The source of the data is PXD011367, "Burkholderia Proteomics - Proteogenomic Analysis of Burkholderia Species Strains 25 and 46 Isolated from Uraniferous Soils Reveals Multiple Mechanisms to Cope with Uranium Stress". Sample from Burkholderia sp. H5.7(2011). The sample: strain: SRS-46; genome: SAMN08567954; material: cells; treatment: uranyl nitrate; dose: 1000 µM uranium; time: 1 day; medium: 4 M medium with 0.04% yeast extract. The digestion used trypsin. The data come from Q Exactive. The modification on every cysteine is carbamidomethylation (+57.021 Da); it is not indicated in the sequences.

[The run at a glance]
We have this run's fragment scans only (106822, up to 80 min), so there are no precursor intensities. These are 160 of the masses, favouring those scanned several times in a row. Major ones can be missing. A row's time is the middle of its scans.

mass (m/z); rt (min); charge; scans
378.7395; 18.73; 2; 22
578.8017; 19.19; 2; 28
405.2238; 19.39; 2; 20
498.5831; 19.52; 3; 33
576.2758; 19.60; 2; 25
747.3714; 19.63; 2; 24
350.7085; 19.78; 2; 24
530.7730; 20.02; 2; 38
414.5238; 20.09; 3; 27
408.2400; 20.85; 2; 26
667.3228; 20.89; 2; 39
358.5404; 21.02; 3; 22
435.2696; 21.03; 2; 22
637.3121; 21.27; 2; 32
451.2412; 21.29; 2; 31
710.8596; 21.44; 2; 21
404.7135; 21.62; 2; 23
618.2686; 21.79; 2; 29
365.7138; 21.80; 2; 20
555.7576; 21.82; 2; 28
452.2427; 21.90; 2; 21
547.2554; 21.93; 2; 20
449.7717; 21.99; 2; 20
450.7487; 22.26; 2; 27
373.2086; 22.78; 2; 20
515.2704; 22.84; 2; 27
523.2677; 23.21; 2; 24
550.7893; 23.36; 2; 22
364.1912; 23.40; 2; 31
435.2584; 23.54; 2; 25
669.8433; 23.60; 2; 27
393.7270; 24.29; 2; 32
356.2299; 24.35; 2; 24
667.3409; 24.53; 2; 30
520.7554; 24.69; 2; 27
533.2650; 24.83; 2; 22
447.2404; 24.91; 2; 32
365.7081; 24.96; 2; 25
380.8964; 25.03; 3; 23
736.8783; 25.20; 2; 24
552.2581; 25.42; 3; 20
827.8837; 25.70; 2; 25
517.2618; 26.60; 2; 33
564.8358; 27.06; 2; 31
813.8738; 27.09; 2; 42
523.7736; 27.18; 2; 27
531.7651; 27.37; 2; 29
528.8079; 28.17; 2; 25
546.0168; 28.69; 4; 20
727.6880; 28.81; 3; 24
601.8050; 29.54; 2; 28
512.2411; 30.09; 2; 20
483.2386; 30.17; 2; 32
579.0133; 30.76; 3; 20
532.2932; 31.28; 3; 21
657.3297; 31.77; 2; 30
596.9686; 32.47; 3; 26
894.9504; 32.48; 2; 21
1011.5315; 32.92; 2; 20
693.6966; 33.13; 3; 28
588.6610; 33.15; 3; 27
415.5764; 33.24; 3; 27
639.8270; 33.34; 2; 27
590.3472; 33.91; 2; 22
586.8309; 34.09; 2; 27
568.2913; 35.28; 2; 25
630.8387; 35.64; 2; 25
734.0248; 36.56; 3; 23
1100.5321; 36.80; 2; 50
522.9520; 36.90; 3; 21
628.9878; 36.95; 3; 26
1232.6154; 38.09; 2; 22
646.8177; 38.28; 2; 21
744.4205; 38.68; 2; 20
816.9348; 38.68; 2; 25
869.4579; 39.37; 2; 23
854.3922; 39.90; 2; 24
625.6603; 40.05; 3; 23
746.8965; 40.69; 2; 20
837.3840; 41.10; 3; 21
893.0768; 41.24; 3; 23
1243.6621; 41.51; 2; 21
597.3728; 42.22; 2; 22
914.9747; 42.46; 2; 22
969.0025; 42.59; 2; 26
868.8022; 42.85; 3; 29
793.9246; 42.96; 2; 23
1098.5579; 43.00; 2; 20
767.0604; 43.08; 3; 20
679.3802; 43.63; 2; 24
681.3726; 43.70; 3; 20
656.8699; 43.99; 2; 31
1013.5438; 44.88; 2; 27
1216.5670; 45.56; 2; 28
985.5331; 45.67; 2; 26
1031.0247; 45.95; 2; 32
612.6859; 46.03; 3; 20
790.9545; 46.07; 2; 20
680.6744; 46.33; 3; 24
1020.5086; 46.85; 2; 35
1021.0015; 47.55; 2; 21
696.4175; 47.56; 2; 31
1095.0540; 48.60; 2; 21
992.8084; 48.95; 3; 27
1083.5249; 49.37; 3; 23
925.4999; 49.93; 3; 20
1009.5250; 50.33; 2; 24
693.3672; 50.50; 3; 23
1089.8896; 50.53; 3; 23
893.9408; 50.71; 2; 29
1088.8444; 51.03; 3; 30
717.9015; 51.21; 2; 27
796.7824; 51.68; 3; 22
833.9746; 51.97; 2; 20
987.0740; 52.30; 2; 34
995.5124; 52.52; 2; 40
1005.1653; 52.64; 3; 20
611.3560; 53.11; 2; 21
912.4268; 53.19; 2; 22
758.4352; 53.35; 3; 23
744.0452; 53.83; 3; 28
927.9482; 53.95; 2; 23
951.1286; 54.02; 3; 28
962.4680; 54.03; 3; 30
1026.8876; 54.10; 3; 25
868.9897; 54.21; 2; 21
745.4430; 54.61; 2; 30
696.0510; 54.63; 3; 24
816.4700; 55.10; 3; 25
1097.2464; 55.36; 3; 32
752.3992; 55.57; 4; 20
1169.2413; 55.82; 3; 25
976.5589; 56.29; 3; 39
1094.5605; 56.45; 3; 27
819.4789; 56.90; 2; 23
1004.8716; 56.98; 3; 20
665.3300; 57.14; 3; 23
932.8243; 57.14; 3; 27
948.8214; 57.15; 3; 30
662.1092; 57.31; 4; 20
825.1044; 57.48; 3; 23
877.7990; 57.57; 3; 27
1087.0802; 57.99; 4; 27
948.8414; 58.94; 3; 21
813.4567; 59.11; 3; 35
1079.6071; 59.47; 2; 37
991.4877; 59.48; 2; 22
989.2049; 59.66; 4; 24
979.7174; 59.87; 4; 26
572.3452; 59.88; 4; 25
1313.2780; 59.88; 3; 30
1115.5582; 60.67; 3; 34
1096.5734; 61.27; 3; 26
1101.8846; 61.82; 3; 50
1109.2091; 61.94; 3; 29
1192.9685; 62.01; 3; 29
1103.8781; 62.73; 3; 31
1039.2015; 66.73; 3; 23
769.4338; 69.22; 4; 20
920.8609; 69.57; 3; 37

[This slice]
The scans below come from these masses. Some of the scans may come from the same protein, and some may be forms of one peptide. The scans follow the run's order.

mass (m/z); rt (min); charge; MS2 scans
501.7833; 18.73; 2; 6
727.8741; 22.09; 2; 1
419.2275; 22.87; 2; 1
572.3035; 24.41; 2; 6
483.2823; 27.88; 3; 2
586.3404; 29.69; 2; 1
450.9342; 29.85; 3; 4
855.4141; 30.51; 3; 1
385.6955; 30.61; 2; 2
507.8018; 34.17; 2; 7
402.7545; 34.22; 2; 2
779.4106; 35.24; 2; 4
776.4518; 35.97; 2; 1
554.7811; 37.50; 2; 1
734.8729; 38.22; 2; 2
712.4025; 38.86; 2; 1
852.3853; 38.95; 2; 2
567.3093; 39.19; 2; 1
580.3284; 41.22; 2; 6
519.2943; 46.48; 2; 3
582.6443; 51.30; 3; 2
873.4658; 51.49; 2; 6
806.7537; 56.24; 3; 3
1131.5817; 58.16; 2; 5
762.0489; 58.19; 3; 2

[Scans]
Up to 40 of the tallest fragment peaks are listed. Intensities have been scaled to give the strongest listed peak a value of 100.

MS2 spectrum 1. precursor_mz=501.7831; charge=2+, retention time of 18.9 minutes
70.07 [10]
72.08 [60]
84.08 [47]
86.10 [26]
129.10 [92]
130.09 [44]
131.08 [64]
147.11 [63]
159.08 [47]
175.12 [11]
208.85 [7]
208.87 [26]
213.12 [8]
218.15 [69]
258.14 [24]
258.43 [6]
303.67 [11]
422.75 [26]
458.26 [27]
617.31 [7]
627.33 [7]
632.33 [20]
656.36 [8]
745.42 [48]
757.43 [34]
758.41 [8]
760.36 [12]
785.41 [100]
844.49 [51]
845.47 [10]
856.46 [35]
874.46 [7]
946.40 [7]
First choice: SAVIREEAK
Probability correct: 99%
Alternative assignments: n/a
From: ATP-dependent zinc metalloprotease FtsH (ftsH, A0A1B4PQX5, Burkholderia cepacia)
Ion assignments: 72.08 immonium V, 84.08 immonium K-NH3, 86.10 immonium L/I, 129.10 y1-H2O, 130.09 y1-NH3, 131.08 a2, 147.11 y1, 159.08 b2, 218.15 y2, 258.14 b3, 422.75 y7²⁺, 458.26 y8²⁺, 632.33 y5, 745.42 y6, 785.41 b7, 844.49 y7

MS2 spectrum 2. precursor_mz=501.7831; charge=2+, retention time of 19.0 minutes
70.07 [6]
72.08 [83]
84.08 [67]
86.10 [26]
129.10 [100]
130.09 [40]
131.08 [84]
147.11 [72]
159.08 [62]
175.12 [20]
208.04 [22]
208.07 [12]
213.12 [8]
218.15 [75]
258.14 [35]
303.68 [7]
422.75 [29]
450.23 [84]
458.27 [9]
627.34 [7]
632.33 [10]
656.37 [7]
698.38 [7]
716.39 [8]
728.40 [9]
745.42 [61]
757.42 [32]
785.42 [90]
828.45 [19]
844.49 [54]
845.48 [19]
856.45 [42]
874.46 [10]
The same precursor as scan 1 and at about the same time. The peaks in common include scan 1's b7, y1, y2, y5, y6, y7, y7²⁺ and y8²⁺.
First choice: SAVIREEAK
Probability correct: 99%
Alternative assignments: n/a
From: ATP-dependent zinc metalloprotease FtsH (ftsH, A0A1B4PQX5, Burkholderia cepacia)
Ion assignments: 72.08 immonium V, 84.08 immonium K-NH3, 86.10 immonium L/I, 129.10 y1-H2O, 130.09 y1-NH3, 131.08 a2, 147.11 y1, 159.08 b2, 218.15 y2, 258.14 b3, 422.75 y7²⁺, 458.27 y8²⁺, 632.33 y5, 656.37 b6, 728.40 y6-NH3, 745.42 y6, 757.42 a7, 785.42 b7, 828.45 a8, 844.49 y7, 856.45 b8

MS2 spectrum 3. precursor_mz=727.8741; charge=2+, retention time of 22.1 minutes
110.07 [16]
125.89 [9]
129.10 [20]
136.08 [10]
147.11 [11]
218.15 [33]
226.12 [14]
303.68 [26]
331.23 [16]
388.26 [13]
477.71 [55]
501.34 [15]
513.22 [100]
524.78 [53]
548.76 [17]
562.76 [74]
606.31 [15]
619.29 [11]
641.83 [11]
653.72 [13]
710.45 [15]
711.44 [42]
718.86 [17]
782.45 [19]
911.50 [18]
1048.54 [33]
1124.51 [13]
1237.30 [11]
First choice: ATAYHESGHAVIAK
Probability correct: 99%
Alternative assignments: n/a
From: ATP-dependent zinc metalloprotease FtsH (ftsH, A0A1B4PQX5, Burkholderia cepacia)
Ion assignments: 110.07 immonium H, 129.10 y1-H2O, 136.08 immonium Y, 147.11 y1, 218.15 y2, 226.12 b3-H2O, 331.23 y3, 477.71 b9²⁺, 501.34 y5, 513.22 b10²⁺, 524.78 y10²⁺, 562.76 b11²⁺, 606.31 y11²⁺, 619.29 b12²⁺, 641.83 y12²⁺, 718.86 parent-H2O²⁺, 782.45 y8, 911.50 y9, 1048.54 y10, 1124.51 b11

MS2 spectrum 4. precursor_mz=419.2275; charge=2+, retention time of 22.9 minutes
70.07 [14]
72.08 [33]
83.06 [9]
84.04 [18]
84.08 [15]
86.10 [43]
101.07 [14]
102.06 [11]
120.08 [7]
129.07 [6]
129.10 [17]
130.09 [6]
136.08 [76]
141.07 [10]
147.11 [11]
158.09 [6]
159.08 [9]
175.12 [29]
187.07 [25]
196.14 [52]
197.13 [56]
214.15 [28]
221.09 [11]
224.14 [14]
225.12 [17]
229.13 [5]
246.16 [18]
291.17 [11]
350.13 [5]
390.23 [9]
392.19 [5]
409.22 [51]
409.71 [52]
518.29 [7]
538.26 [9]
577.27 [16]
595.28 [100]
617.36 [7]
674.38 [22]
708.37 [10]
First choice: YGVQVSGK
Probability correct: 99%
Alternative assignments: n/a
From: ATP-dependent zinc metalloprotease FtsH (ftsH, A0A1B4PQX5, Burkholderia cepacia)
Ion assignments: 72.08 immonium V, 84.04 immonium Q-NH3, 84.08 immonium K-NH3, 101.07 immonium Q, 129.10 y1-H2O, 130.09 y1-NH3, 136.08 immonium Y, 147.11 y1, 221.09 b2, 291.17 y3, 390.23 y4, 518.29 y5, 617.36 y6, 674.38 y7

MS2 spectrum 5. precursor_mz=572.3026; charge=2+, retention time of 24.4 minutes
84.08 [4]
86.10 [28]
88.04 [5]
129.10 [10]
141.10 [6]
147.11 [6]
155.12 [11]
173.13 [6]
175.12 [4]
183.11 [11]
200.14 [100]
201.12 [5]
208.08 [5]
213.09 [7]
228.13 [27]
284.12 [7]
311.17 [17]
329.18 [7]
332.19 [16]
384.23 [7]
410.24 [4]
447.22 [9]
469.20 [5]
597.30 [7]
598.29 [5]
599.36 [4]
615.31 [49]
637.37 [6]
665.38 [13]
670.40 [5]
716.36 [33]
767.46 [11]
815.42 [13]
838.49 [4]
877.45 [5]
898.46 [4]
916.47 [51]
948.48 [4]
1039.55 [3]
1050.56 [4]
First choice: NLTVTPADGQK
Probability correct: 99%
Alternative assignments: n/a
From: ATP-dependent zinc metalloprotease FtsH (ftsH, A0A1B4PQX5, Burkholderia cepacia)
Ion assignments: 84.08 immonium K-NH3, 86.10 immonium L/I, 88.04 immonium D, 129.10 y1-H2O, 147.11 y1, 173.13 TV-CO internal, 183.11 TV-H2O internal, 200.14 a2, 201.12 TV internal, 228.13 b2, 284.12 PAD internal, 311.17 b3-H2O, 329.18 b3, 332.19 y3, 410.24 b4-H2O, 447.22 y4, 469.20 PADGQ internal, 597.30 y6-H2O, 598.29 y6-NH3, 615.31 y6, 716.36 y7, 815.42 y8, 898.46 y9-H2O, 916.47 y9

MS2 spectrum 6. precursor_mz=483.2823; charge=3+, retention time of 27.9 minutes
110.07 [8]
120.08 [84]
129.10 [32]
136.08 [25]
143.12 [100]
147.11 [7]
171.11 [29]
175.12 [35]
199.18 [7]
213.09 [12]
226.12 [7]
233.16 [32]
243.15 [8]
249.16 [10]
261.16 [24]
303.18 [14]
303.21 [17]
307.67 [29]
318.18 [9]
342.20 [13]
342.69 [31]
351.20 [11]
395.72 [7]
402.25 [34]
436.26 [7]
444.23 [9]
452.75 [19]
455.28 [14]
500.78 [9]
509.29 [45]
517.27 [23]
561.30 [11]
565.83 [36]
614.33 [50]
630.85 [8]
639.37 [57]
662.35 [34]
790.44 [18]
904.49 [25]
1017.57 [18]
First choice: AVFLLNKTEEKR
Probability correct: 99%
Alternative assignments: n/a
From: CobQ/CobB/MinD/ParA nucleotide binding domain protein (DM43_2029, A0AA88Z593, Burkholderia cepacia)
Ion assignments: 120.08 immonium F, 143.12 a2, 171.11 b2, 175.12 y1, 233.16 FL-CO internal, 243.15 NK internal, 261.16 FL internal, 303.21 y2, 318.18 b3, 395.72 y6²⁺, 444.23 y7-NH3²⁺, 452.75 y7²⁺, 500.78 y8-NH3²⁺, 509.29 y8²⁺, 561.30 y4, 565.83 y9²⁺, 630.85 y10-NH3²⁺, 639.37 y10²⁺, 662.35 y5, 790.44 y6, 904.49 y7, 1017.57 y8

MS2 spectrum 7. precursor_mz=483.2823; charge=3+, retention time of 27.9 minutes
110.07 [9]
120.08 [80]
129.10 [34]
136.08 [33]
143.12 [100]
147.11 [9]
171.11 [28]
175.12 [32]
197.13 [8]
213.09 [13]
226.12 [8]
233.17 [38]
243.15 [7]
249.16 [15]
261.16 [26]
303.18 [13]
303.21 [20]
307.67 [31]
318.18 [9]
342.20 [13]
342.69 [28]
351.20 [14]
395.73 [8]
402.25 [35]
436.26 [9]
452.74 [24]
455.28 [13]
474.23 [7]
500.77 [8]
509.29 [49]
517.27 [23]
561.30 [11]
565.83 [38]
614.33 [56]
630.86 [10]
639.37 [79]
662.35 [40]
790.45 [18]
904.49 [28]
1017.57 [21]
The same precursor as scan 6 and at about the same time. Shared peaks include that scan's y6, y6²⁺, y7, y7²⁺, y8, y8²⁺, y9²⁺ and y10²⁺.
First choice: AVFLLNKTEEKR
Probability correct: 99%
Alternative assignments: n/a
From: CobQ/CobB/MinD/ParA nucleotide binding domain protein (DM43_2029, A0AA88Z593, Burkholderia cepacia)
Ion assignments: 120.08 immonium F, 143.12 a2, 171.11 b2, 175.12 y1, 233.17 FL-CO internal, 243.15 NK internal, 261.16 FL internal, 303.21 y2, 318.18 b3, 395.73 y6²⁺, 452.74 y7²⁺, 500.77 y8-NH3²⁺, 509.29 y8²⁺, 561.30 y4, 565.83 y9²⁺, 630.86 y10-NH3²⁺, 639.37 y10²⁺, 662.35 y5, 790.45 y6, 904.49 y7, 1017.57 y8

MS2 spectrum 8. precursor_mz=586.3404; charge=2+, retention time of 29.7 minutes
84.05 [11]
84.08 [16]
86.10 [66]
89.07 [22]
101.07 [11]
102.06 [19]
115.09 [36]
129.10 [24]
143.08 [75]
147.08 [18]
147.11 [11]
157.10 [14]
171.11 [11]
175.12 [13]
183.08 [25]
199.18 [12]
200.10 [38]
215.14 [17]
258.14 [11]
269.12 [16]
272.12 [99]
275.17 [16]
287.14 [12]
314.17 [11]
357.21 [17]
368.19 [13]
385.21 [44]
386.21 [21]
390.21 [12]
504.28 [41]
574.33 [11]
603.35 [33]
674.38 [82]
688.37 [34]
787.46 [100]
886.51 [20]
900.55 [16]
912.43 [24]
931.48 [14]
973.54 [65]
First choice: AAEIIAVTQQK
Probability correct: 99%
Alternative assignments: n/a
From: CobQ/CobB/MinD/ParA nucleotide binding domain protein (DM43_2029, A0AA88Z593, Burkholderia cepacia)
Ion assignments: 84.05 immonium E-H2O, 84.08 immonium K-NH3, 86.10 immonium L/I, 101.07 immonium Q, 102.06 immonium E, 115.09 a2, 129.10 y1-H2O, 143.08 b2, 147.11 y1, 171.11 AV internal, 258.14 y2-NH3, 272.12 b3, 275.17 y2, 314.17 AEI internal, 357.21 a4, 385.21 b4, 386.21 y3-NH3, 504.28 y4, 603.35 y5, 674.38 y6, 900.55 y8

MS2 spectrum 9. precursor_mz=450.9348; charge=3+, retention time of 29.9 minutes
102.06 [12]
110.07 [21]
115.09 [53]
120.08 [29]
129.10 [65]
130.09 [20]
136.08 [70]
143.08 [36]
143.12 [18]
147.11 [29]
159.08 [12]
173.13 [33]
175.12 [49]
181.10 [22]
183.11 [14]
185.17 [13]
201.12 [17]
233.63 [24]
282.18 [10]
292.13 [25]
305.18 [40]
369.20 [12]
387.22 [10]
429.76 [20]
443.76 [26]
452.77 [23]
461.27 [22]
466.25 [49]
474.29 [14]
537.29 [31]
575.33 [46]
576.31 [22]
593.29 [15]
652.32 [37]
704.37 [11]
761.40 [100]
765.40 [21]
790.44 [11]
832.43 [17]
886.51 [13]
First choice: unidentified

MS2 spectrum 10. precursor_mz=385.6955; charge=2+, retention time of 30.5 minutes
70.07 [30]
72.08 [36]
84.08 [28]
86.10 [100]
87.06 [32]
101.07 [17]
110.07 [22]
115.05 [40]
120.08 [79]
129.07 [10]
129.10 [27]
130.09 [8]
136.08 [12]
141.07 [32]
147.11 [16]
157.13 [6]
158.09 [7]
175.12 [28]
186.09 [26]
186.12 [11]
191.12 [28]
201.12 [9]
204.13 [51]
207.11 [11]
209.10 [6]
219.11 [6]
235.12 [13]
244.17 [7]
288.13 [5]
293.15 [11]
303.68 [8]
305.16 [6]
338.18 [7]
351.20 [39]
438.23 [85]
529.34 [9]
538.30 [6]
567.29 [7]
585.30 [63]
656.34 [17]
First choice: GGAFSFGK
Probability correct: 99%
Alternative assignments: n/a
From: ATP-dependent zinc metalloprotease FtsH (ftsH, A0A1B4PQX5, Burkholderia cepacia)
Ion assignments: 84.08 immonium K-NH3, 87.06 a2, 101.07 GA-CO internal, 115.05 b2, 120.08 immonium F, 129.07 GA internal, 129.10 y1-H2O, 130.09 y1-NH3, 147.11 y1, 158.09 a3, 186.09 b3, 186.12 y2-H2O, 191.12 AF-CO internal, 204.13 y2, 219.11 AF internal, 293.15 y5²⁺, 351.20 y3, 438.23 y4, 567.29 y5-H2O, 585.30 y5, 656.34 y6

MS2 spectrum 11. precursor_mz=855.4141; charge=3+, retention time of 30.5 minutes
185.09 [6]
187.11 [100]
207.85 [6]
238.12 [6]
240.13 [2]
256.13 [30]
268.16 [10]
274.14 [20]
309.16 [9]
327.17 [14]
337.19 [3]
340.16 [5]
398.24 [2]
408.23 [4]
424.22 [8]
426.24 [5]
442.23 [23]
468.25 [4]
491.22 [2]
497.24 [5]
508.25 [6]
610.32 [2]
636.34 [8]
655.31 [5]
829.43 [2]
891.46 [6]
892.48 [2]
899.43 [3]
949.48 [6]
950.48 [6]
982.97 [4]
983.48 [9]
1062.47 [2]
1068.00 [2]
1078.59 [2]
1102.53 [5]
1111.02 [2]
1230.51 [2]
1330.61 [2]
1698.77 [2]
First choice: SSPAVGGDASSGGTGAEVKPGNAPAPASPA
Probability correct: 60%
Alternative assignments: none of these 40%
From: ATP-dependent zinc metalloprotease FtsH (ftsH, A0A1B4PQX5, Burkholderia cepacia), if the peptide is right
Ion assignments: 185.09 SP internal, 187.11 y2, 240.13 APA internal, 256.13 y3-H2O, 268.16 PAV internal, 274.14 y3, 327.17 y4-H2O, 337.19 APAP internal, 340.16 PGNA internal, 424.22 b5-H2O, 442.23 b5, 508.25 PGNAPA internal, 610.32 y7, 949.48 y11, 950.48 y11+i, 1102.53 y26-H2O²⁺

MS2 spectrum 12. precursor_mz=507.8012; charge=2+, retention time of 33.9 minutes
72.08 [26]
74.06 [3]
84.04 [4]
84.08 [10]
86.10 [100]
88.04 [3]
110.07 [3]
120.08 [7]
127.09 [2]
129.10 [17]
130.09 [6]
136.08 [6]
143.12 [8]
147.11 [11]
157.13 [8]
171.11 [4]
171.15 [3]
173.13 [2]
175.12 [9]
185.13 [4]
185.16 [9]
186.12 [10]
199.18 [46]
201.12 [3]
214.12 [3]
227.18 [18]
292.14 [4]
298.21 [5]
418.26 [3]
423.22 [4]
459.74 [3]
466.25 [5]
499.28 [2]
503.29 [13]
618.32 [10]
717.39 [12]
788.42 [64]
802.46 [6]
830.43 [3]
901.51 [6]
First choice: IIAVDNLTR
Probability correct: 99%
Alternative assignments: n/a
From: ADP-L-glycero-D-manno-heptose-6-epimerase (rfaD, A0AA88Z3B3, Burkholderia cepacia)
Ion assignments: 72.08 immonium V, 74.06 immonium T, 86.10 immonium L/I, 88.04 immonium D, 143.12 AV-CO internal, 157.13 IA-CO internal, 171.11 AV internal, 175.12 y1, 185.13 IA internal, 199.18 a2, 227.18 b2, 298.21 b3, 499.28 parent-NH3²⁺, 503.29 y4, 618.32 y5, 717.39 y6, 788.42 y7, 901.51 y8

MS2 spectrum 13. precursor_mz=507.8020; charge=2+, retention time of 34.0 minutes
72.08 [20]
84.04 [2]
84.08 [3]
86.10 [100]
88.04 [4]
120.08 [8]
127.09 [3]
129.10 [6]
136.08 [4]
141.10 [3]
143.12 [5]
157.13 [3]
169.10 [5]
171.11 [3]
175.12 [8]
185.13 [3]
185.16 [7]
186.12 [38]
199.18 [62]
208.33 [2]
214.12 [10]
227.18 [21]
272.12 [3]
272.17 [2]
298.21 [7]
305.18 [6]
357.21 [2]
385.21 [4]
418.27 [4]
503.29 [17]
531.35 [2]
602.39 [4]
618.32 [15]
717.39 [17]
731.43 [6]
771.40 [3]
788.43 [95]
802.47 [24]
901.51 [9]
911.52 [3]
The same precursor as scan 12 and at about the same time. Shared peaks include scan 12's b2, b3, y1, y4, y5, y6, y7 and y8.
First choice: IIAVDNLTR
Probability correct: 99%
Alternative assignments: n/a
From: ADP-L-glycero-D-manno-heptose-6-epimerase (rfaD, A0AA88Z3B3, Burkholderia cepacia)
Ion assignments: 72.08 immonium V, 86.10 immonium L/I, 88.04 immonium D, 143.12 AV-CO internal, 157.13 IA-CO internal, 171.11 AV internal, 175.12 y1, 185.13 IA internal, 199.18 a2, 227.18 b2, 298.21 b3, 503.29 y4, 618.32 y5, 717.39 y6, 771.40 y7-NH3, 788.43 y7, 901.51 y8
Probably co-isolated: NVAEAIISAK, charge 2, m/z 508.29; its peaks: 214.12 b2, 305.18 y3, 418.27 y4, 531.35 y5, 602.39 y6, 802.47 y8

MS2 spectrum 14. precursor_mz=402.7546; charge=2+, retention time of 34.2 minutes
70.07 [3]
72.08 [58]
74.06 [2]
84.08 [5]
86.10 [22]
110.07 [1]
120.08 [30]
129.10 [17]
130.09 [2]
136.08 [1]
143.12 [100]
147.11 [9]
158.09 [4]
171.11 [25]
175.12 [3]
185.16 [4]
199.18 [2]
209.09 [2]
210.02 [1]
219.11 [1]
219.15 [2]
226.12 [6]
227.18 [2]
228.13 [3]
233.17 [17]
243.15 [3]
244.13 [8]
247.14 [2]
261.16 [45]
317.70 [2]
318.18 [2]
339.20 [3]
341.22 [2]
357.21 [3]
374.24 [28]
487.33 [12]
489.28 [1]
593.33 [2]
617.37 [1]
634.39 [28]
Against scan 6, the neutral mass is about 643.33 Da lighter. Shared peaks include that scan's b2 and b3. Shifted by that mass, divided by the ion's charge: scan 6's y6 to 147.11 (y1 here), y7 to 261.16 (y2 here), y8 to 374.24 (y3 here), y10²⁺ to 317.70 (y5²⁺ here).
First choice: AVFLLNK
Probability correct: 99%
Alternative assignments: n/a
From: CobQ/CobB/MinD/ParA nucleotide binding domain protein (DM43_2029, A0AA88Z593, Burkholderia cepacia)
Ion assignments: 72.08 immonium V, 84.08 immonium K-NH3, 86.10 immonium L/I, 120.08 immonium F, 129.10 y1-H2O, 130.09 y1-NH3, 143.12 a2, 147.11 y1, 171.11 b2, 199.18 LL-CO internal, 219.15 VF-CO internal, 227.18 LL internal, 228.13 LN internal, 243.15 y2-H2O, 244.13 y2-NH3, 247.14 VF internal, 261.16 y2, 317.70 y5²⁺, 318.18 b3, 341.22 LLN internal, 357.21 y3-NH3, 374.24 y3, 487.33 y4, 617.37 y5-NH3, 634.39 y5

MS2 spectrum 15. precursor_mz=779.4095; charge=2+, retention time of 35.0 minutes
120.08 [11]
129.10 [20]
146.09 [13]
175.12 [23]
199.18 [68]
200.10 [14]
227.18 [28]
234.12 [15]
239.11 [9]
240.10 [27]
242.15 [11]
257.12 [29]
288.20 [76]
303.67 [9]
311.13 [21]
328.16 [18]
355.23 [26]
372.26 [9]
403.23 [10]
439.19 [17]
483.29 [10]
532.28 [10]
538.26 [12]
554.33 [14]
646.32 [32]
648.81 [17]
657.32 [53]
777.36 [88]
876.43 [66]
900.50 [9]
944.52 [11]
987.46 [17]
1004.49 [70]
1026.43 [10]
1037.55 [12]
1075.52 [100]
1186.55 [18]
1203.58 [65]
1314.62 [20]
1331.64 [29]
First choice: LIQQAQVMNEDLR
Probability correct: 99%
Alternative assignments: n/a
From: CobQ/CobB/MinD/ParA nucleotide binding domain protein (DM43_2029, A0AA88Z593, Burkholderia cepacia)
Ion assignments: 175.12 y1, 199.18 a2, 200.10 QA internal, 227.18 b2, 242.15 IQ internal, 257.12 QQ internal, 288.20 y2, 328.16 QQA internal, 355.23 b3, 403.23 y3, 483.29 b4, 532.28 y4, 538.26 y9²⁺, 554.33 b5, 646.32 y5, 657.32 y11-H2O²⁺, 777.36 y6, 876.43 y7, 987.46 y8-NH3, 1004.49 y8, 1075.52 y9, 1186.55 y10-NH3, 1203.58 y10, 1314.62 y11-NH3, 1331.64 y11

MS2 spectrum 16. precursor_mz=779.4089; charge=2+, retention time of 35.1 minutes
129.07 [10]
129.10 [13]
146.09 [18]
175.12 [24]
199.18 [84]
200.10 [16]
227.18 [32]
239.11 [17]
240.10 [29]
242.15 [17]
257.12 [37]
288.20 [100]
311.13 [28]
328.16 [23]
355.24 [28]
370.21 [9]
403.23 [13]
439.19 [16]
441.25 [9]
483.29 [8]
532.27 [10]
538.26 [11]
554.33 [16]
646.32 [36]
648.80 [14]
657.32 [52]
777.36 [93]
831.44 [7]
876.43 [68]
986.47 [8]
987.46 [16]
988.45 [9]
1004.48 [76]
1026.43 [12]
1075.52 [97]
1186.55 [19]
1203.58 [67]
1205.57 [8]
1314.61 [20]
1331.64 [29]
Same precursor as scan 15 and at about the same time. Shared peaks include scan 15's y5, y6, y7, y8, y9, y9²⁺, y10 and y11.
First choice: LIQQAQVMNEDLR
Probability correct: 99%
Alternative assignments: n/a
From: CobQ/CobB/MinD/ParA nucleotide binding domain protein (DM43_2029, A0AA88Z593, Burkholderia cepacia)
Ion assignments: 175.12 y1, 199.18 a2, 200.10 QA internal, 227.18 b2, 242.15 IQ internal, 257.12 QQ internal, 288.20 y2, 328.16 QQA internal, 355.24 b3, 370.21 IQQ internal, 403.23 y3, 441.25 IQQA internal, 483.29 b4, 532.27 y4, 538.26 y9²⁺, 554.33 b5, 646.32 y5, 657.32 y11-H2O²⁺, 777.36 y6, 876.43 y7, 986.47 y8-H2O, 987.46 y8-NH3, 1004.48 y8, 1075.52 y9, 1186.55 y10-NH3, 1203.58 y10, 1314.61 y11-NH3, 1331.64 y11

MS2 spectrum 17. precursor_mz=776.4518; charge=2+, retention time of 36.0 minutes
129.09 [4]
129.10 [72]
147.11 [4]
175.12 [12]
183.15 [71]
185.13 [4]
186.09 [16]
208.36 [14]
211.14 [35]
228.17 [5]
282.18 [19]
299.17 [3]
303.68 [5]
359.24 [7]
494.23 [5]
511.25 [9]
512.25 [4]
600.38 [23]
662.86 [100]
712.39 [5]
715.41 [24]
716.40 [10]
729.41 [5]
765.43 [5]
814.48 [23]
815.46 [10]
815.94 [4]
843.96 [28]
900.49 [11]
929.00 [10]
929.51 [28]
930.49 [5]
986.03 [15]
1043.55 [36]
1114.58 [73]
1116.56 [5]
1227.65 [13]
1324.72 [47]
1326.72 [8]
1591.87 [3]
First choice: KVPIANDVDAAVIAR
Probability correct: 99%
Alternative assignments: n/a
From: ATP-dependent zinc metalloprotease FtsH (ftsH, A0A1B4PQX5, Burkholderia cepacia)
Ion assignments: 175.12 y1, 185.13 IA internal, 186.09 AN internal, 211.14 b2-NH3, 228.17 b2, 282.18 PIA internal, 299.17 IAN internal, 359.24 y3, 511.25 PIAND internal, 600.38 y6, 662.86 y13²⁺, 712.39 y14²⁺, 715.41 y7, 814.48 y8, 929.51 y9, 1043.55 y10, 1114.58 y11, 1227.65 y12, 1324.72 y13

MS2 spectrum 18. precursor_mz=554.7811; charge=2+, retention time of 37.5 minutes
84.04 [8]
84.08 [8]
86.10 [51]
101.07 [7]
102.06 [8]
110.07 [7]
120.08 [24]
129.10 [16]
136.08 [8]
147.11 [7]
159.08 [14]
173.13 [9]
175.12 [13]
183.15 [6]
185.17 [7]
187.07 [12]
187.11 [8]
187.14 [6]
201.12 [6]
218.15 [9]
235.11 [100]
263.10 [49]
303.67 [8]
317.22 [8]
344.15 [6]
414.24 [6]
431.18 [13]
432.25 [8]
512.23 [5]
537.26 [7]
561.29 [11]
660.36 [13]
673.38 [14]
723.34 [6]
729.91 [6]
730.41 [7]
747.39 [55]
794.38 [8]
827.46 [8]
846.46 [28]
First choice: DFVSVEDVAK
Probability correct: 99%
Alternative assignments: n/a
From: a variant or close relative of ADP-L-glycero-D-manno-heptose-6-epimerase (rfaD, A0AA88Z3B3, Burkholderia cepacia)
Ion assignments: 84.04 immonium E-H2O, 84.08 immonium K-NH3, 102.06 immonium E, 120.08 immonium F, 129.10 y1-H2O, 147.11 y1, 187.11 VS internal, 201.12 y2-NH3, 218.15 y2, 235.11 a2, 263.10 b2, 317.22 y3, 344.15 VED internal, 431.18 SVED internal, 432.25 y4, 561.29 y5, 660.36 y6, 747.39 y7, 846.46 y8

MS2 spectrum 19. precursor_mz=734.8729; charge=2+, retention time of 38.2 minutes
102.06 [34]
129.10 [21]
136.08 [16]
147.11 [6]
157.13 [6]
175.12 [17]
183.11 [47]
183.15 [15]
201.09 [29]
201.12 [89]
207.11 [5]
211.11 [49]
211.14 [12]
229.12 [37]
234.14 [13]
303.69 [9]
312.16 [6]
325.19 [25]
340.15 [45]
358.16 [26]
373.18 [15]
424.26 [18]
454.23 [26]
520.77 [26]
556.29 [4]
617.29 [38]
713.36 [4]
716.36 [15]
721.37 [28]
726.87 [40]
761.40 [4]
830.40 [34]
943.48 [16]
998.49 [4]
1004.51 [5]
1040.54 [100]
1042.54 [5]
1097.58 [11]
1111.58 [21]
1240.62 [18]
First choice: EVEAPLNVYGYSK
Probability correct: 99%
Alternative assignments: n/a
From: a variant or close relative of ADP-L-glycero-D-manno-heptose-6-epimerase (rfaD, A0AA88Z3B3, Burkholderia cepacia)
Ion assignments: 102.06 a1, 129.10 y1-H2O, 136.08 immonium Y, 147.11 y1, 183.15 PL-CO internal, 201.09 EA internal, 201.12 a2, 211.11 b2-H2O, 211.14 PL internal, 229.12 b2, 234.14 y2, 325.19 PLN internal, 340.15 b3-H2O, 358.16 b3, 424.26 PLNV internal, 454.23 y4, 520.77 y9²⁺, 556.29 y10²⁺, 617.29 y5, 716.36 y6, 830.40 y7, 943.48 y8, 998.49 b9-NH3, 1040.54 y9, 1111.58 y10, 1240.62 y11

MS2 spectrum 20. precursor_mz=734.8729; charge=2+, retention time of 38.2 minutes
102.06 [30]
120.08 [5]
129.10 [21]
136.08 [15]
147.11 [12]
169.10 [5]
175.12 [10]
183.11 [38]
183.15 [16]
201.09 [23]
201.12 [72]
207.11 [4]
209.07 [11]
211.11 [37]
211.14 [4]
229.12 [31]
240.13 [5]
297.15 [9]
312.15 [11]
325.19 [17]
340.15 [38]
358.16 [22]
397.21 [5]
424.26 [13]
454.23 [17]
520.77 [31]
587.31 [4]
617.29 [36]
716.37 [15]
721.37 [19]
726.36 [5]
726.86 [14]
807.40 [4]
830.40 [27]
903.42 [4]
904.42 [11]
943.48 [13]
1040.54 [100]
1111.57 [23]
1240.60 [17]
Same precursor as scan 19 and at about the same time. Shared peaks include that scan's y1, y4, y5, y7, y8, y9, y9²⁺ and y10.
First choice: EVEAPLNVYGYSK
Probability correct: 99%
Alternative assignments: n/a
From: a variant or close relative of ADP-L-glycero-D-manno-heptose-6-epimerase (rfaD, A0AA88Z3B3, Burkholderia cepacia)
Ion assignments: 102.06 a1, 129.10 y1-H2O, 136.08 immonium Y, 147.11 y1, 169.10 AP internal, 183.15 PL-CO internal, 201.09 EA internal, 201.12 a2, 211.11 b2-H2O, 211.14 PL internal, 229.12 b2, 325.19 PLN internal, 340.15 b3-H2O, 358.16 b3, 397.21 y3, 424.26 PLNV internal, 454.23 y4, 520.77 y9²⁺, 617.29 y5, 726.36 parent-NH3²⁺, 830.40 y7, 943.48 y8, 1040.54 y9, 1111.57 y10

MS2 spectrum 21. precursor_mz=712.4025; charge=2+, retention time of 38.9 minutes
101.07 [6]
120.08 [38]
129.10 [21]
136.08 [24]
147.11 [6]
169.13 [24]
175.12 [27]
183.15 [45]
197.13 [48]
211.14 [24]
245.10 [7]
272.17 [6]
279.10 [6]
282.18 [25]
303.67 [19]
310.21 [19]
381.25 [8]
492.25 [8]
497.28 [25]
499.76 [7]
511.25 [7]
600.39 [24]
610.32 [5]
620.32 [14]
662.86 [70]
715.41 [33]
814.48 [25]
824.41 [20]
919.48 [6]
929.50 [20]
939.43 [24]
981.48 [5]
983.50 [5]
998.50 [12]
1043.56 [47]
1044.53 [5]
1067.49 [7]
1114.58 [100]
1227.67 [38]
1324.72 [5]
Compared with scan 17, the neutral mass is about 128.10 Da lighter. The peaks in common include scan 17's y7, y8, y9, y10, y11, y12, y13 and y13²⁺.
First choice: VPIANDVDAAVIAR
Probability correct: 99%
Alternative assignments: n/a
From: ATP-dependent zinc metalloprotease FtsH (ftsH, A0A1B4PQX5, Burkholderia cepacia)
Ion assignments: 169.13 a2, 175.12 y1, 183.15 PI-CO internal, 197.13 b2, 211.14 PI internal, 282.18 PIA internal, 310.21 b3, 381.25 b4, 511.25 PIAND internal, 600.39 y6, 610.32 b6, 662.86 y13²⁺, 715.41 y7, 814.48 y8, 824.41 b8, 929.50 y9, 1043.56 y10, 1114.58 y11, 1227.67 y12, 1324.72 y13

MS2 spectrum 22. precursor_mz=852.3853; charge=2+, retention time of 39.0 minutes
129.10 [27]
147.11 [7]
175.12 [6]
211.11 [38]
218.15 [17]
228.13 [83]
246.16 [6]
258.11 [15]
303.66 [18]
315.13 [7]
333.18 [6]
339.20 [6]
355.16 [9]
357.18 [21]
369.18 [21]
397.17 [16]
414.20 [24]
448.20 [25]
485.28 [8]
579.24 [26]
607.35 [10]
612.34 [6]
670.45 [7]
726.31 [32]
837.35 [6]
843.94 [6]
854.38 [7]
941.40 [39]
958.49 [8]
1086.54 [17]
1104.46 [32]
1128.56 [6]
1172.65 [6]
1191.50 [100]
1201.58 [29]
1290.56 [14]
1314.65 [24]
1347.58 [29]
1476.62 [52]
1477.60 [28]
First choice: VQEGVSYSQFMDDAK
Probability correct: 99%
Alternative assignments: n/a
From: ATP-dependent zinc metalloprotease FtsH (ftsH, A0A1B4PQX5, Burkholderia cepacia)
Ion assignments: 129.10 y1-H2O, 147.11 y1, 211.11 b2-NH3, 218.15 y2, 228.13 b2, 258.11 QE internal, 315.13 QEG internal, 333.18 y3, 357.18 b3, 397.17 b4-NH3, 414.20 b4, 448.20 y4, 579.24 y5, 726.31 y6, 837.35 y7-NH3, 854.38 y7, 941.40 y8, 1104.46 y9, 1191.50 y10, 1290.56 y11, 1347.58 y12, 1476.62 y13

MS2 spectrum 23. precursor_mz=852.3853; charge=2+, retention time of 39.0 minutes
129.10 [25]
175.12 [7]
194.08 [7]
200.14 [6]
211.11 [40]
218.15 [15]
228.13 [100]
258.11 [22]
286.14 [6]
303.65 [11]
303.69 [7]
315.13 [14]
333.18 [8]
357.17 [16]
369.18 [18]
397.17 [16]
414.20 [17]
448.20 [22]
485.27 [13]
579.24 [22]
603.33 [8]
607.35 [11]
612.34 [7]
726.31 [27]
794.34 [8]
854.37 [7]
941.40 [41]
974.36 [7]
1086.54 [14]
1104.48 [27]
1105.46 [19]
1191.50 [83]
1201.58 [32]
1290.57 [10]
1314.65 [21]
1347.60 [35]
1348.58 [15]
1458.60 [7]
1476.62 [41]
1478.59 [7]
Same precursor as scan 22 and at about the same time. Recurring here: that scan's y6, y7, y8, y9, y10, y11, y12 and y13.
First choice: VQEGVSYSQFMDDAK
Probability correct: 99%
Alternative assignments: n/a
From: ATP-dependent zinc metalloprotease FtsH (ftsH, A0A1B4PQX5, Burkholderia cepacia)
Ion assignments: 129.10 y1-H2O, 200.14 a2, 211.11 b2-NH3, 218.15 y2, 228.13 b2, 258.11 QE internal, 286.14 EGV internal, 315.13 QEG internal, 333.18 y3, 357.17 b3, 397.17 b4-NH3, 414.20 b4, 448.20 y4, 579.24 y5, 726.31 y6, 794.34 y14-NH3²⁺, 854.37 y7, 941.40 y8, 1104.48 y9, 1191.50 y10, 1290.57 y11, 1347.60 y12, 1458.60 y13-H2O, 1476.62 y13

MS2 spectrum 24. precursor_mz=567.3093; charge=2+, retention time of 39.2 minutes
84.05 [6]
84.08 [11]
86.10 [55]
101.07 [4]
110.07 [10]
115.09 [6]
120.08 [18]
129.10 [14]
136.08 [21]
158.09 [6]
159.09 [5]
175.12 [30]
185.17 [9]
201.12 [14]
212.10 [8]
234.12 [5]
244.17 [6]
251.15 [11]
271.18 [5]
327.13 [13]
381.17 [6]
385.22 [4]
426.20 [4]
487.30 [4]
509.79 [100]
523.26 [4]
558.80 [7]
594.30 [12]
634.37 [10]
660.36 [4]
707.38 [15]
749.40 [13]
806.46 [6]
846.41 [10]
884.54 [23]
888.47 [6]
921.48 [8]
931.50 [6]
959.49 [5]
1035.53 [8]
First choice: DLRDFAGALR
Probability correct: 99%
Alternative assignments: n/a
From: Indole-3-glycerol phosphate synthase (trpC, A0AB73FWW5, Burkholderia ubonensis)
Ion assignments: 86.10 immonium L/I, 120.08 immonium F, 158.09 y1-NH3, 175.12 y1, 201.12 a2, 271.18 y2-NH3, 385.22 b3, 487.30 y5, 509.79 y9²⁺, 558.80 parent-NH3²⁺, 634.37 y6, 749.40 y7, 846.41 b8, 888.47 y8-NH3, 931.50 a9, 959.49 b9

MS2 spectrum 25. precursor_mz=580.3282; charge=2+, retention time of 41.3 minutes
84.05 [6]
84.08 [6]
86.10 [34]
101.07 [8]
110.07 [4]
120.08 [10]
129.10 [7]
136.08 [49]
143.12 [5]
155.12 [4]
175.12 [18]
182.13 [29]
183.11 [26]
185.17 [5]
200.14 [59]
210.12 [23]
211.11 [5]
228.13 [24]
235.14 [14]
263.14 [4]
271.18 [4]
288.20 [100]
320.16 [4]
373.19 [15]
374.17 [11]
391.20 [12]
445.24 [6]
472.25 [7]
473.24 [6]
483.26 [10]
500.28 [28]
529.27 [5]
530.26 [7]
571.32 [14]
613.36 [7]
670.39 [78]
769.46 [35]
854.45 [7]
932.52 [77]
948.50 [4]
First choice: QVYVGLPDIR
Probability correct: 99%
Alternative assignments: n/a
From: ATP-dependent zinc metalloprotease FtsH (ftsH, A0A1B4PQX5, Burkholderia cepacia)
Ion assignments: 84.05 immonium Q-NH3, 86.10 immonium L/I, 101.07 a1, 136.08 immonium Y, 175.12 y1, 200.14 a2, 210.12 b2-H2O, 211.11 b2-NH3, 228.13 b2, 235.14 VY-CO internal, 263.14 VY internal, 271.18 y2-NH3, 288.20 y2, 320.16 YVG internal, 373.19 b3-H2O, 374.17 b3-NH3, 391.20 b3, 472.25 b4-H2O, 473.24 b4-NH3, 483.26 y4-NH3, 500.28 y4, 529.27 b5-H2O, 530.26 b5-NH3, 571.32 parent-H2O²⁺, 613.36 y5, 670.39 y6, 769.46 y7, 854.45 b8-H2O, 932.52 y8

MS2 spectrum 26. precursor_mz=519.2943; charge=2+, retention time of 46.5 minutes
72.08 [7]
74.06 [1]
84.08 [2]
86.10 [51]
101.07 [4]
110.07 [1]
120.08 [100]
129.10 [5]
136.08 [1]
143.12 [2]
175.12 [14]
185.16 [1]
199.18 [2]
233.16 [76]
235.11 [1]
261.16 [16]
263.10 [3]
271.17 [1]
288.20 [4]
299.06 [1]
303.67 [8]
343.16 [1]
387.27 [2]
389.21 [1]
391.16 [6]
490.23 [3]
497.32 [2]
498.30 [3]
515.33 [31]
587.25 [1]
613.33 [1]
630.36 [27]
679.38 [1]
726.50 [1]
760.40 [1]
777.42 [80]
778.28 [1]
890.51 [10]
First choice: FLFDQVIR
Probability correct: 99%
Alternative assignments: n/a
From: ADP-L-glycero-D-manno-heptose-6-epimerase (rfaD, A0AA88Z3B3, Burkholderia cepacia)
Ion assignments: 72.08 immonium V, 86.10 immonium L/I, 101.07 immonium Q, 120.08 immonium F, 175.12 y1, 233.16 a2, 235.11 FD-CO internal, 261.16 b2, 263.10 FD internal, 271.17 y2-NH3, 288.20 y2, 343.16 DQV internal, 387.27 y3, 389.21 y6²⁺, 391.16 FDQ internal, 490.23 FDQV internal, 497.32 y4-H2O, 498.30 y4-NH3, 515.33 y4, 613.33 y5-NH3, 630.36 y5, 760.40 y6-NH3, 777.42 y6, 890.51 y7

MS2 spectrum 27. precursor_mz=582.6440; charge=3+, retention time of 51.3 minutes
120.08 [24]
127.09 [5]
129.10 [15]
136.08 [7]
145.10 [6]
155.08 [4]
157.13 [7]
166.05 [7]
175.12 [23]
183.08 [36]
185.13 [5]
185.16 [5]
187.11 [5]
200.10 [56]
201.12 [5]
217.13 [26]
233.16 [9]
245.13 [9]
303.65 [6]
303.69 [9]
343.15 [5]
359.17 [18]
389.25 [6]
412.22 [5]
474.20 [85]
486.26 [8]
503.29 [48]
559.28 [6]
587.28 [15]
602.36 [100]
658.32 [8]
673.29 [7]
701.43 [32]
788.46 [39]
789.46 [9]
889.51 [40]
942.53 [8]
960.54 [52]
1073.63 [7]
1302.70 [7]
First choice: AQPFNDIASTVVNTLR
Probability correct: 98%
Alternative assignments: n/a
From: ADP-L-glycero-D-manno-heptose-6-epimerase (rfaD, A0AA88Z3B3, Burkholderia cepacia)
Ion assignments: 120.08 immonium F, 157.13 IA-CO internal, 175.12 y1, 183.08 b2-NH3, 185.13 IA internal, 200.10 b2, 201.12 TV internal, 217.13 PF-CO internal, 245.13 PF internal, 359.17 PFN internal, 389.25 y3, 474.20 PFND internal, 486.26 y4-NH3, 503.29 y4, 587.28 PFNDI internal, 602.36 y5, 658.32 PFNDIA internal, 673.29 b6, 701.43 y6, 889.51 y8, 942.53 y9-H2O, 960.54 y9, 1073.63 y10, 1302.70 y12

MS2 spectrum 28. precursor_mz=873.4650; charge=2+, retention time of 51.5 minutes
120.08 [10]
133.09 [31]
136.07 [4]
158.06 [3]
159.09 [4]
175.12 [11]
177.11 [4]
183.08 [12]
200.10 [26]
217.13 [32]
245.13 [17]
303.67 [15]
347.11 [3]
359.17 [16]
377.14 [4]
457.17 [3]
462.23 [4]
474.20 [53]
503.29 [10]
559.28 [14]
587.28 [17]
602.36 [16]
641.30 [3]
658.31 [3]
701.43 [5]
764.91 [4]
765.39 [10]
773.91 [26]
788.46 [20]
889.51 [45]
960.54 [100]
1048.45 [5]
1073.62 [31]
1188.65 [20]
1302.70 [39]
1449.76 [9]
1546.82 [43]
The same neutral mass as scan 27, at another charge and at about the same time. Recurring here: that scan's y1, y4, y5, y6, y8, y9, y10 and y12.
First choice: AQPFNDIASTVVNTLR
Probability correct: 98%
Alternative assignments: n/a
From: ADP-L-glycero-D-manno-heptose-6-epimerase (rfaD, A0AA88Z3B3, Burkholderia cepacia)
Ion assignments: 120.08 immonium F, 175.12 y1, 183.08 b2-NH3, 200.10 b2, 217.13 PF-CO internal, 245.13 PF internal, 359.17 PFN internal, 377.14 FND internal, 474.20 PFND internal, 503.29 y4, 587.28 PFNDI internal, 602.36 y5, 701.43 y6, 764.91 y14-H2O²⁺, 765.39 y14-NH3²⁺, 773.91 y14²⁺, 889.51 y8, 960.54 y9, 1073.62 y10, 1188.65 y11, 1302.70 y12, 1449.76 y13, 1546.82 y14

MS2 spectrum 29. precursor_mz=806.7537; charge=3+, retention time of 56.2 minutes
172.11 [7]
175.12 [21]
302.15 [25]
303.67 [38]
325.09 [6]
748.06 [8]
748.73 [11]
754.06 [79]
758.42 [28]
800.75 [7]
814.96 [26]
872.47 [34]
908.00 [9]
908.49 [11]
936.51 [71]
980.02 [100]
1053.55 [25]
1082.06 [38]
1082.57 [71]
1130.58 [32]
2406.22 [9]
First choice: GTPGFSGADLANLVNEAALFAARR
Probability correct: 90%
Alternative assignments: n/a
From: ATP-dependent zinc metalloprotease FtsH (ftsH, A0A1B4PQX5, Burkholderia cepacia)
Ion assignments: 175.12 y1, 302.15 PGF internal, 754.06 y22³⁺, 758.42 y14²⁺, 800.75 parent-H2O³⁺, 814.96 y15²⁺, 872.47 y16²⁺, 908.00 y17²⁺, 936.51 y18²⁺, 980.02 y19²⁺, 1053.55 y20²⁺, 1082.06 y21²⁺, 1082.57 y21²⁺+i, 1130.58 y22²⁺

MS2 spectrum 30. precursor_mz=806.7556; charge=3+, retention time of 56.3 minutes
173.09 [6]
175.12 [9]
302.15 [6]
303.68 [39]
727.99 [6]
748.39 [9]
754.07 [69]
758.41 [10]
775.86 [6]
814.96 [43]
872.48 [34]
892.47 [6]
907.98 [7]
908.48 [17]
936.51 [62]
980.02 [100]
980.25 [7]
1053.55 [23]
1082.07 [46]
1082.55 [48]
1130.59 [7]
Same precursor as scan 29 and at about the same time. The peaks in common include scan 29's y16²⁺, y17²⁺, y18²⁺, y19²⁺, y20²⁺, y21²⁺, y22²⁺ and y22³⁺.
First choice: GTPGFSGADLANLVNEAALFAARR
Probability correct: 90%
Alternative assignments: n/a
From: ATP-dependent zinc metalloprotease FtsH (ftsH, A0A1B4PQX5, Burkholderia cepacia)
Ion assignments: 175.12 y1, 302.15 PGF internal, 754.07 y22³⁺, 758.41 y14²⁺, 814.96 y15²⁺, 872.48 y16²⁺, 907.98 y17²⁺, 936.51 y18²⁺, 980.02 y19²⁺, 1053.55 y20²⁺, 1082.07 y21²⁺, 1130.59 y22²⁺

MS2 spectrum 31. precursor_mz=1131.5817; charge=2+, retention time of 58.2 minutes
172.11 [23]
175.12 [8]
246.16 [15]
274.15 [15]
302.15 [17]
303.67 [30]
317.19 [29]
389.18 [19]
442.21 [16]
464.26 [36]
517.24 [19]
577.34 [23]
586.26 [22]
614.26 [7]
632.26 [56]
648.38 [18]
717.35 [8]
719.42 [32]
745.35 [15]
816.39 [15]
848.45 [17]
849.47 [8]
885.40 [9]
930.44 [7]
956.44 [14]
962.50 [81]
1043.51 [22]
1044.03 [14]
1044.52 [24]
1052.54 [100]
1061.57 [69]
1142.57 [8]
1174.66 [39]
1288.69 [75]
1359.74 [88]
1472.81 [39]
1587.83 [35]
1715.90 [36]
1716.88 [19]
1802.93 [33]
First choice: GTPGFSGADLANLVNEAALFAAR
Probability correct: 99%
Alternative assignments: n/a
From: ATP-dependent zinc metalloprotease FtsH (ftsH, A0A1B4PQX5, Burkholderia cepacia)
Ion assignments: 175.12 y1, 246.16 y2, 302.15 PGF internal, 317.19 y3, 389.18 PGFS internal, 442.21 b5-H2O, 464.26 y4, 517.24 PGFSGA internal, 577.34 y5, 586.26 b7-H2O, 648.38 y6, 719.42 y7, 848.45 y8, 885.40 b10-H2O, 956.44 b11-H2O, 962.50 y9, 1044.03 y21-NH3²⁺, 1052.54 y21²⁺, 1061.57 y10, 1174.66 y11, 1288.69 y12, 1359.74 y13, 1472.81 y14, 1587.83 y15, 1715.90 y17, 1802.93 y18

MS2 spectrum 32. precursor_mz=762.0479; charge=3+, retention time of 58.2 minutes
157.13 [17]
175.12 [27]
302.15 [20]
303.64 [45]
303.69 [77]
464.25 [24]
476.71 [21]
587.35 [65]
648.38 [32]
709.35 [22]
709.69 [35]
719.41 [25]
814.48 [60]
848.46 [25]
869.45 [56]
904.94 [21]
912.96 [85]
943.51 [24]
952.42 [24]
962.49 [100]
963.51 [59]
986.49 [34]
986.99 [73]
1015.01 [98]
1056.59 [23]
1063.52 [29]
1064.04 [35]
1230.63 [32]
Relative to scan 31, this peptide measures about 21.97 Da heavier. The peaks in common include scan 31's y1, y4, y6, y7, y8 and y9. Shifted by that mass, divided by the ion's charge: that scan's y21²⁺ to 1063.52.
First choice: GTPGFSGADLANLVNEAALFAAR plus a sodium ion in place of a proton (+21.982 Da), site not determined
Probability correct: 90%
Alternative assignments: n/a
From: ATP-dependent zinc metalloprotease FtsH (ftsH, A0A1B4PQX5, Burkholderia cepacia)
Ion assignments: 175.12 y1, 302.15 PGF internal, 464.25 y4, 648.38 y6, 709.35 y21³⁺, 709.69 y21³⁺+i, 719.41 y7, 848.46 y8, 869.45 y17²⁺, 912.96 y18²⁺, 962.49 y9, 986.49 y19²⁺, 986.99 y19²⁺+i, 1015.01 y20²⁺, 1063.52 y21²⁺

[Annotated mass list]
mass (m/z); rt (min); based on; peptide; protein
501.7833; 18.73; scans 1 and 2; SAVIREEAK; ftsH
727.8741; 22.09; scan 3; ATAYHESGHAVIAK; ftsH
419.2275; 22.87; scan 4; YGVQVSGK; ftsH
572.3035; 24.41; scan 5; NLTVTPADGQK; ftsH
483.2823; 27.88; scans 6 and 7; AVFLLNKTEEKR; CobQ/CobB/MinD/ParA nucleotide binding domain protein (A0AA88Z593)
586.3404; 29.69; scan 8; AAEIIAVTQQK; CobQ/CobB/MinD/ParA nucleotide binding domain protein (A0AA88Z593)
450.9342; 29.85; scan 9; unknown; -
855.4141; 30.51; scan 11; SSPAVGGDASSGGTGAEVKPGNAPAPASPA (uncertain); ftsH, if the peptide is right
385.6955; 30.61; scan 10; GGAFSFGK; ftsH
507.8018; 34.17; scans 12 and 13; IIAVDNLTR; rfaD
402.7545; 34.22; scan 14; AVFLLNK; CobQ/CobB/MinD/ParA nucleotide binding domain protein (A0AA88Z593)
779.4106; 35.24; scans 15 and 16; LIQQAQVMNEDLR; CobQ/CobB/MinD/ParA nucleotide binding domain protein (A0AA88Z593)
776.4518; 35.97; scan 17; KVPIANDVDAAVIAR; ftsH
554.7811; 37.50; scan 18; DFVSVEDVAK; a variant or close relative of rfaD
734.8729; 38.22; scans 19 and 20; EVEAPLNVYGYSK; a variant or close relative of rfaD
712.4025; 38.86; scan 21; VPIANDVDAAVIAR; ftsH
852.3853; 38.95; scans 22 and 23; VQEGVSYSQFMDDAK; ftsH
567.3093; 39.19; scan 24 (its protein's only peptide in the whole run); DLRDFAGALR; trpC (rests on one peptide)
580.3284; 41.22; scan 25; QVYVGLPDIR; ftsH
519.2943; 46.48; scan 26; FLFDQVIR; rfaD
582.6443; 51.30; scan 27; AQPFNDIASTVVNTLR; rfaD
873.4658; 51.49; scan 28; AQPFNDIASTVVNTLR; rfaD
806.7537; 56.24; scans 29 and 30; GTPGFSGADLANLVNEAALFAARR; ftsH
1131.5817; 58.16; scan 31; GTPGFSGADLANLVNEAALFAAR; ftsH
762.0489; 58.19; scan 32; GTPGFSGADLANLVNEAALFAAR with a sodium ion in place of a proton (+21.982 Da); the site is not settled; ftsH

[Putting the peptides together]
- Scans 1, 2, 3, 4, 5, 10, 17, 21, 22, 23, 25, 29, 30, 31 and 32: 11 peptides of ATP-dependent zinc metalloprotease FtsH (ftsH, A0A1B4PQX5, Burkholderia cepacia). These scans cover residues 31-45, 58-68, 86-93, 131-138, 318-327, 339-377, 402-410 and 412-425 of its 631 residues. Scan 11 may belong here too.
- Scans 6, 7, 8, 14, 15 and 16: 4 peptides of CobQ/CobB/MinD/ParA nucleotide binding domain protein (DM43_2029, A0AA88Z593, Burkholderia cepacia). These scans cover residues 2-12 and 131-155 of its 220 residues.
- Scans 12, 13, 18, 19, 20, 26, 27 and 28: 5 peptides of ADP-L-glycero-D-manno-heptose-6-epimerase (rfaD, A0AA88Z3B3, Burkholderia cepacia) or of its close relatives.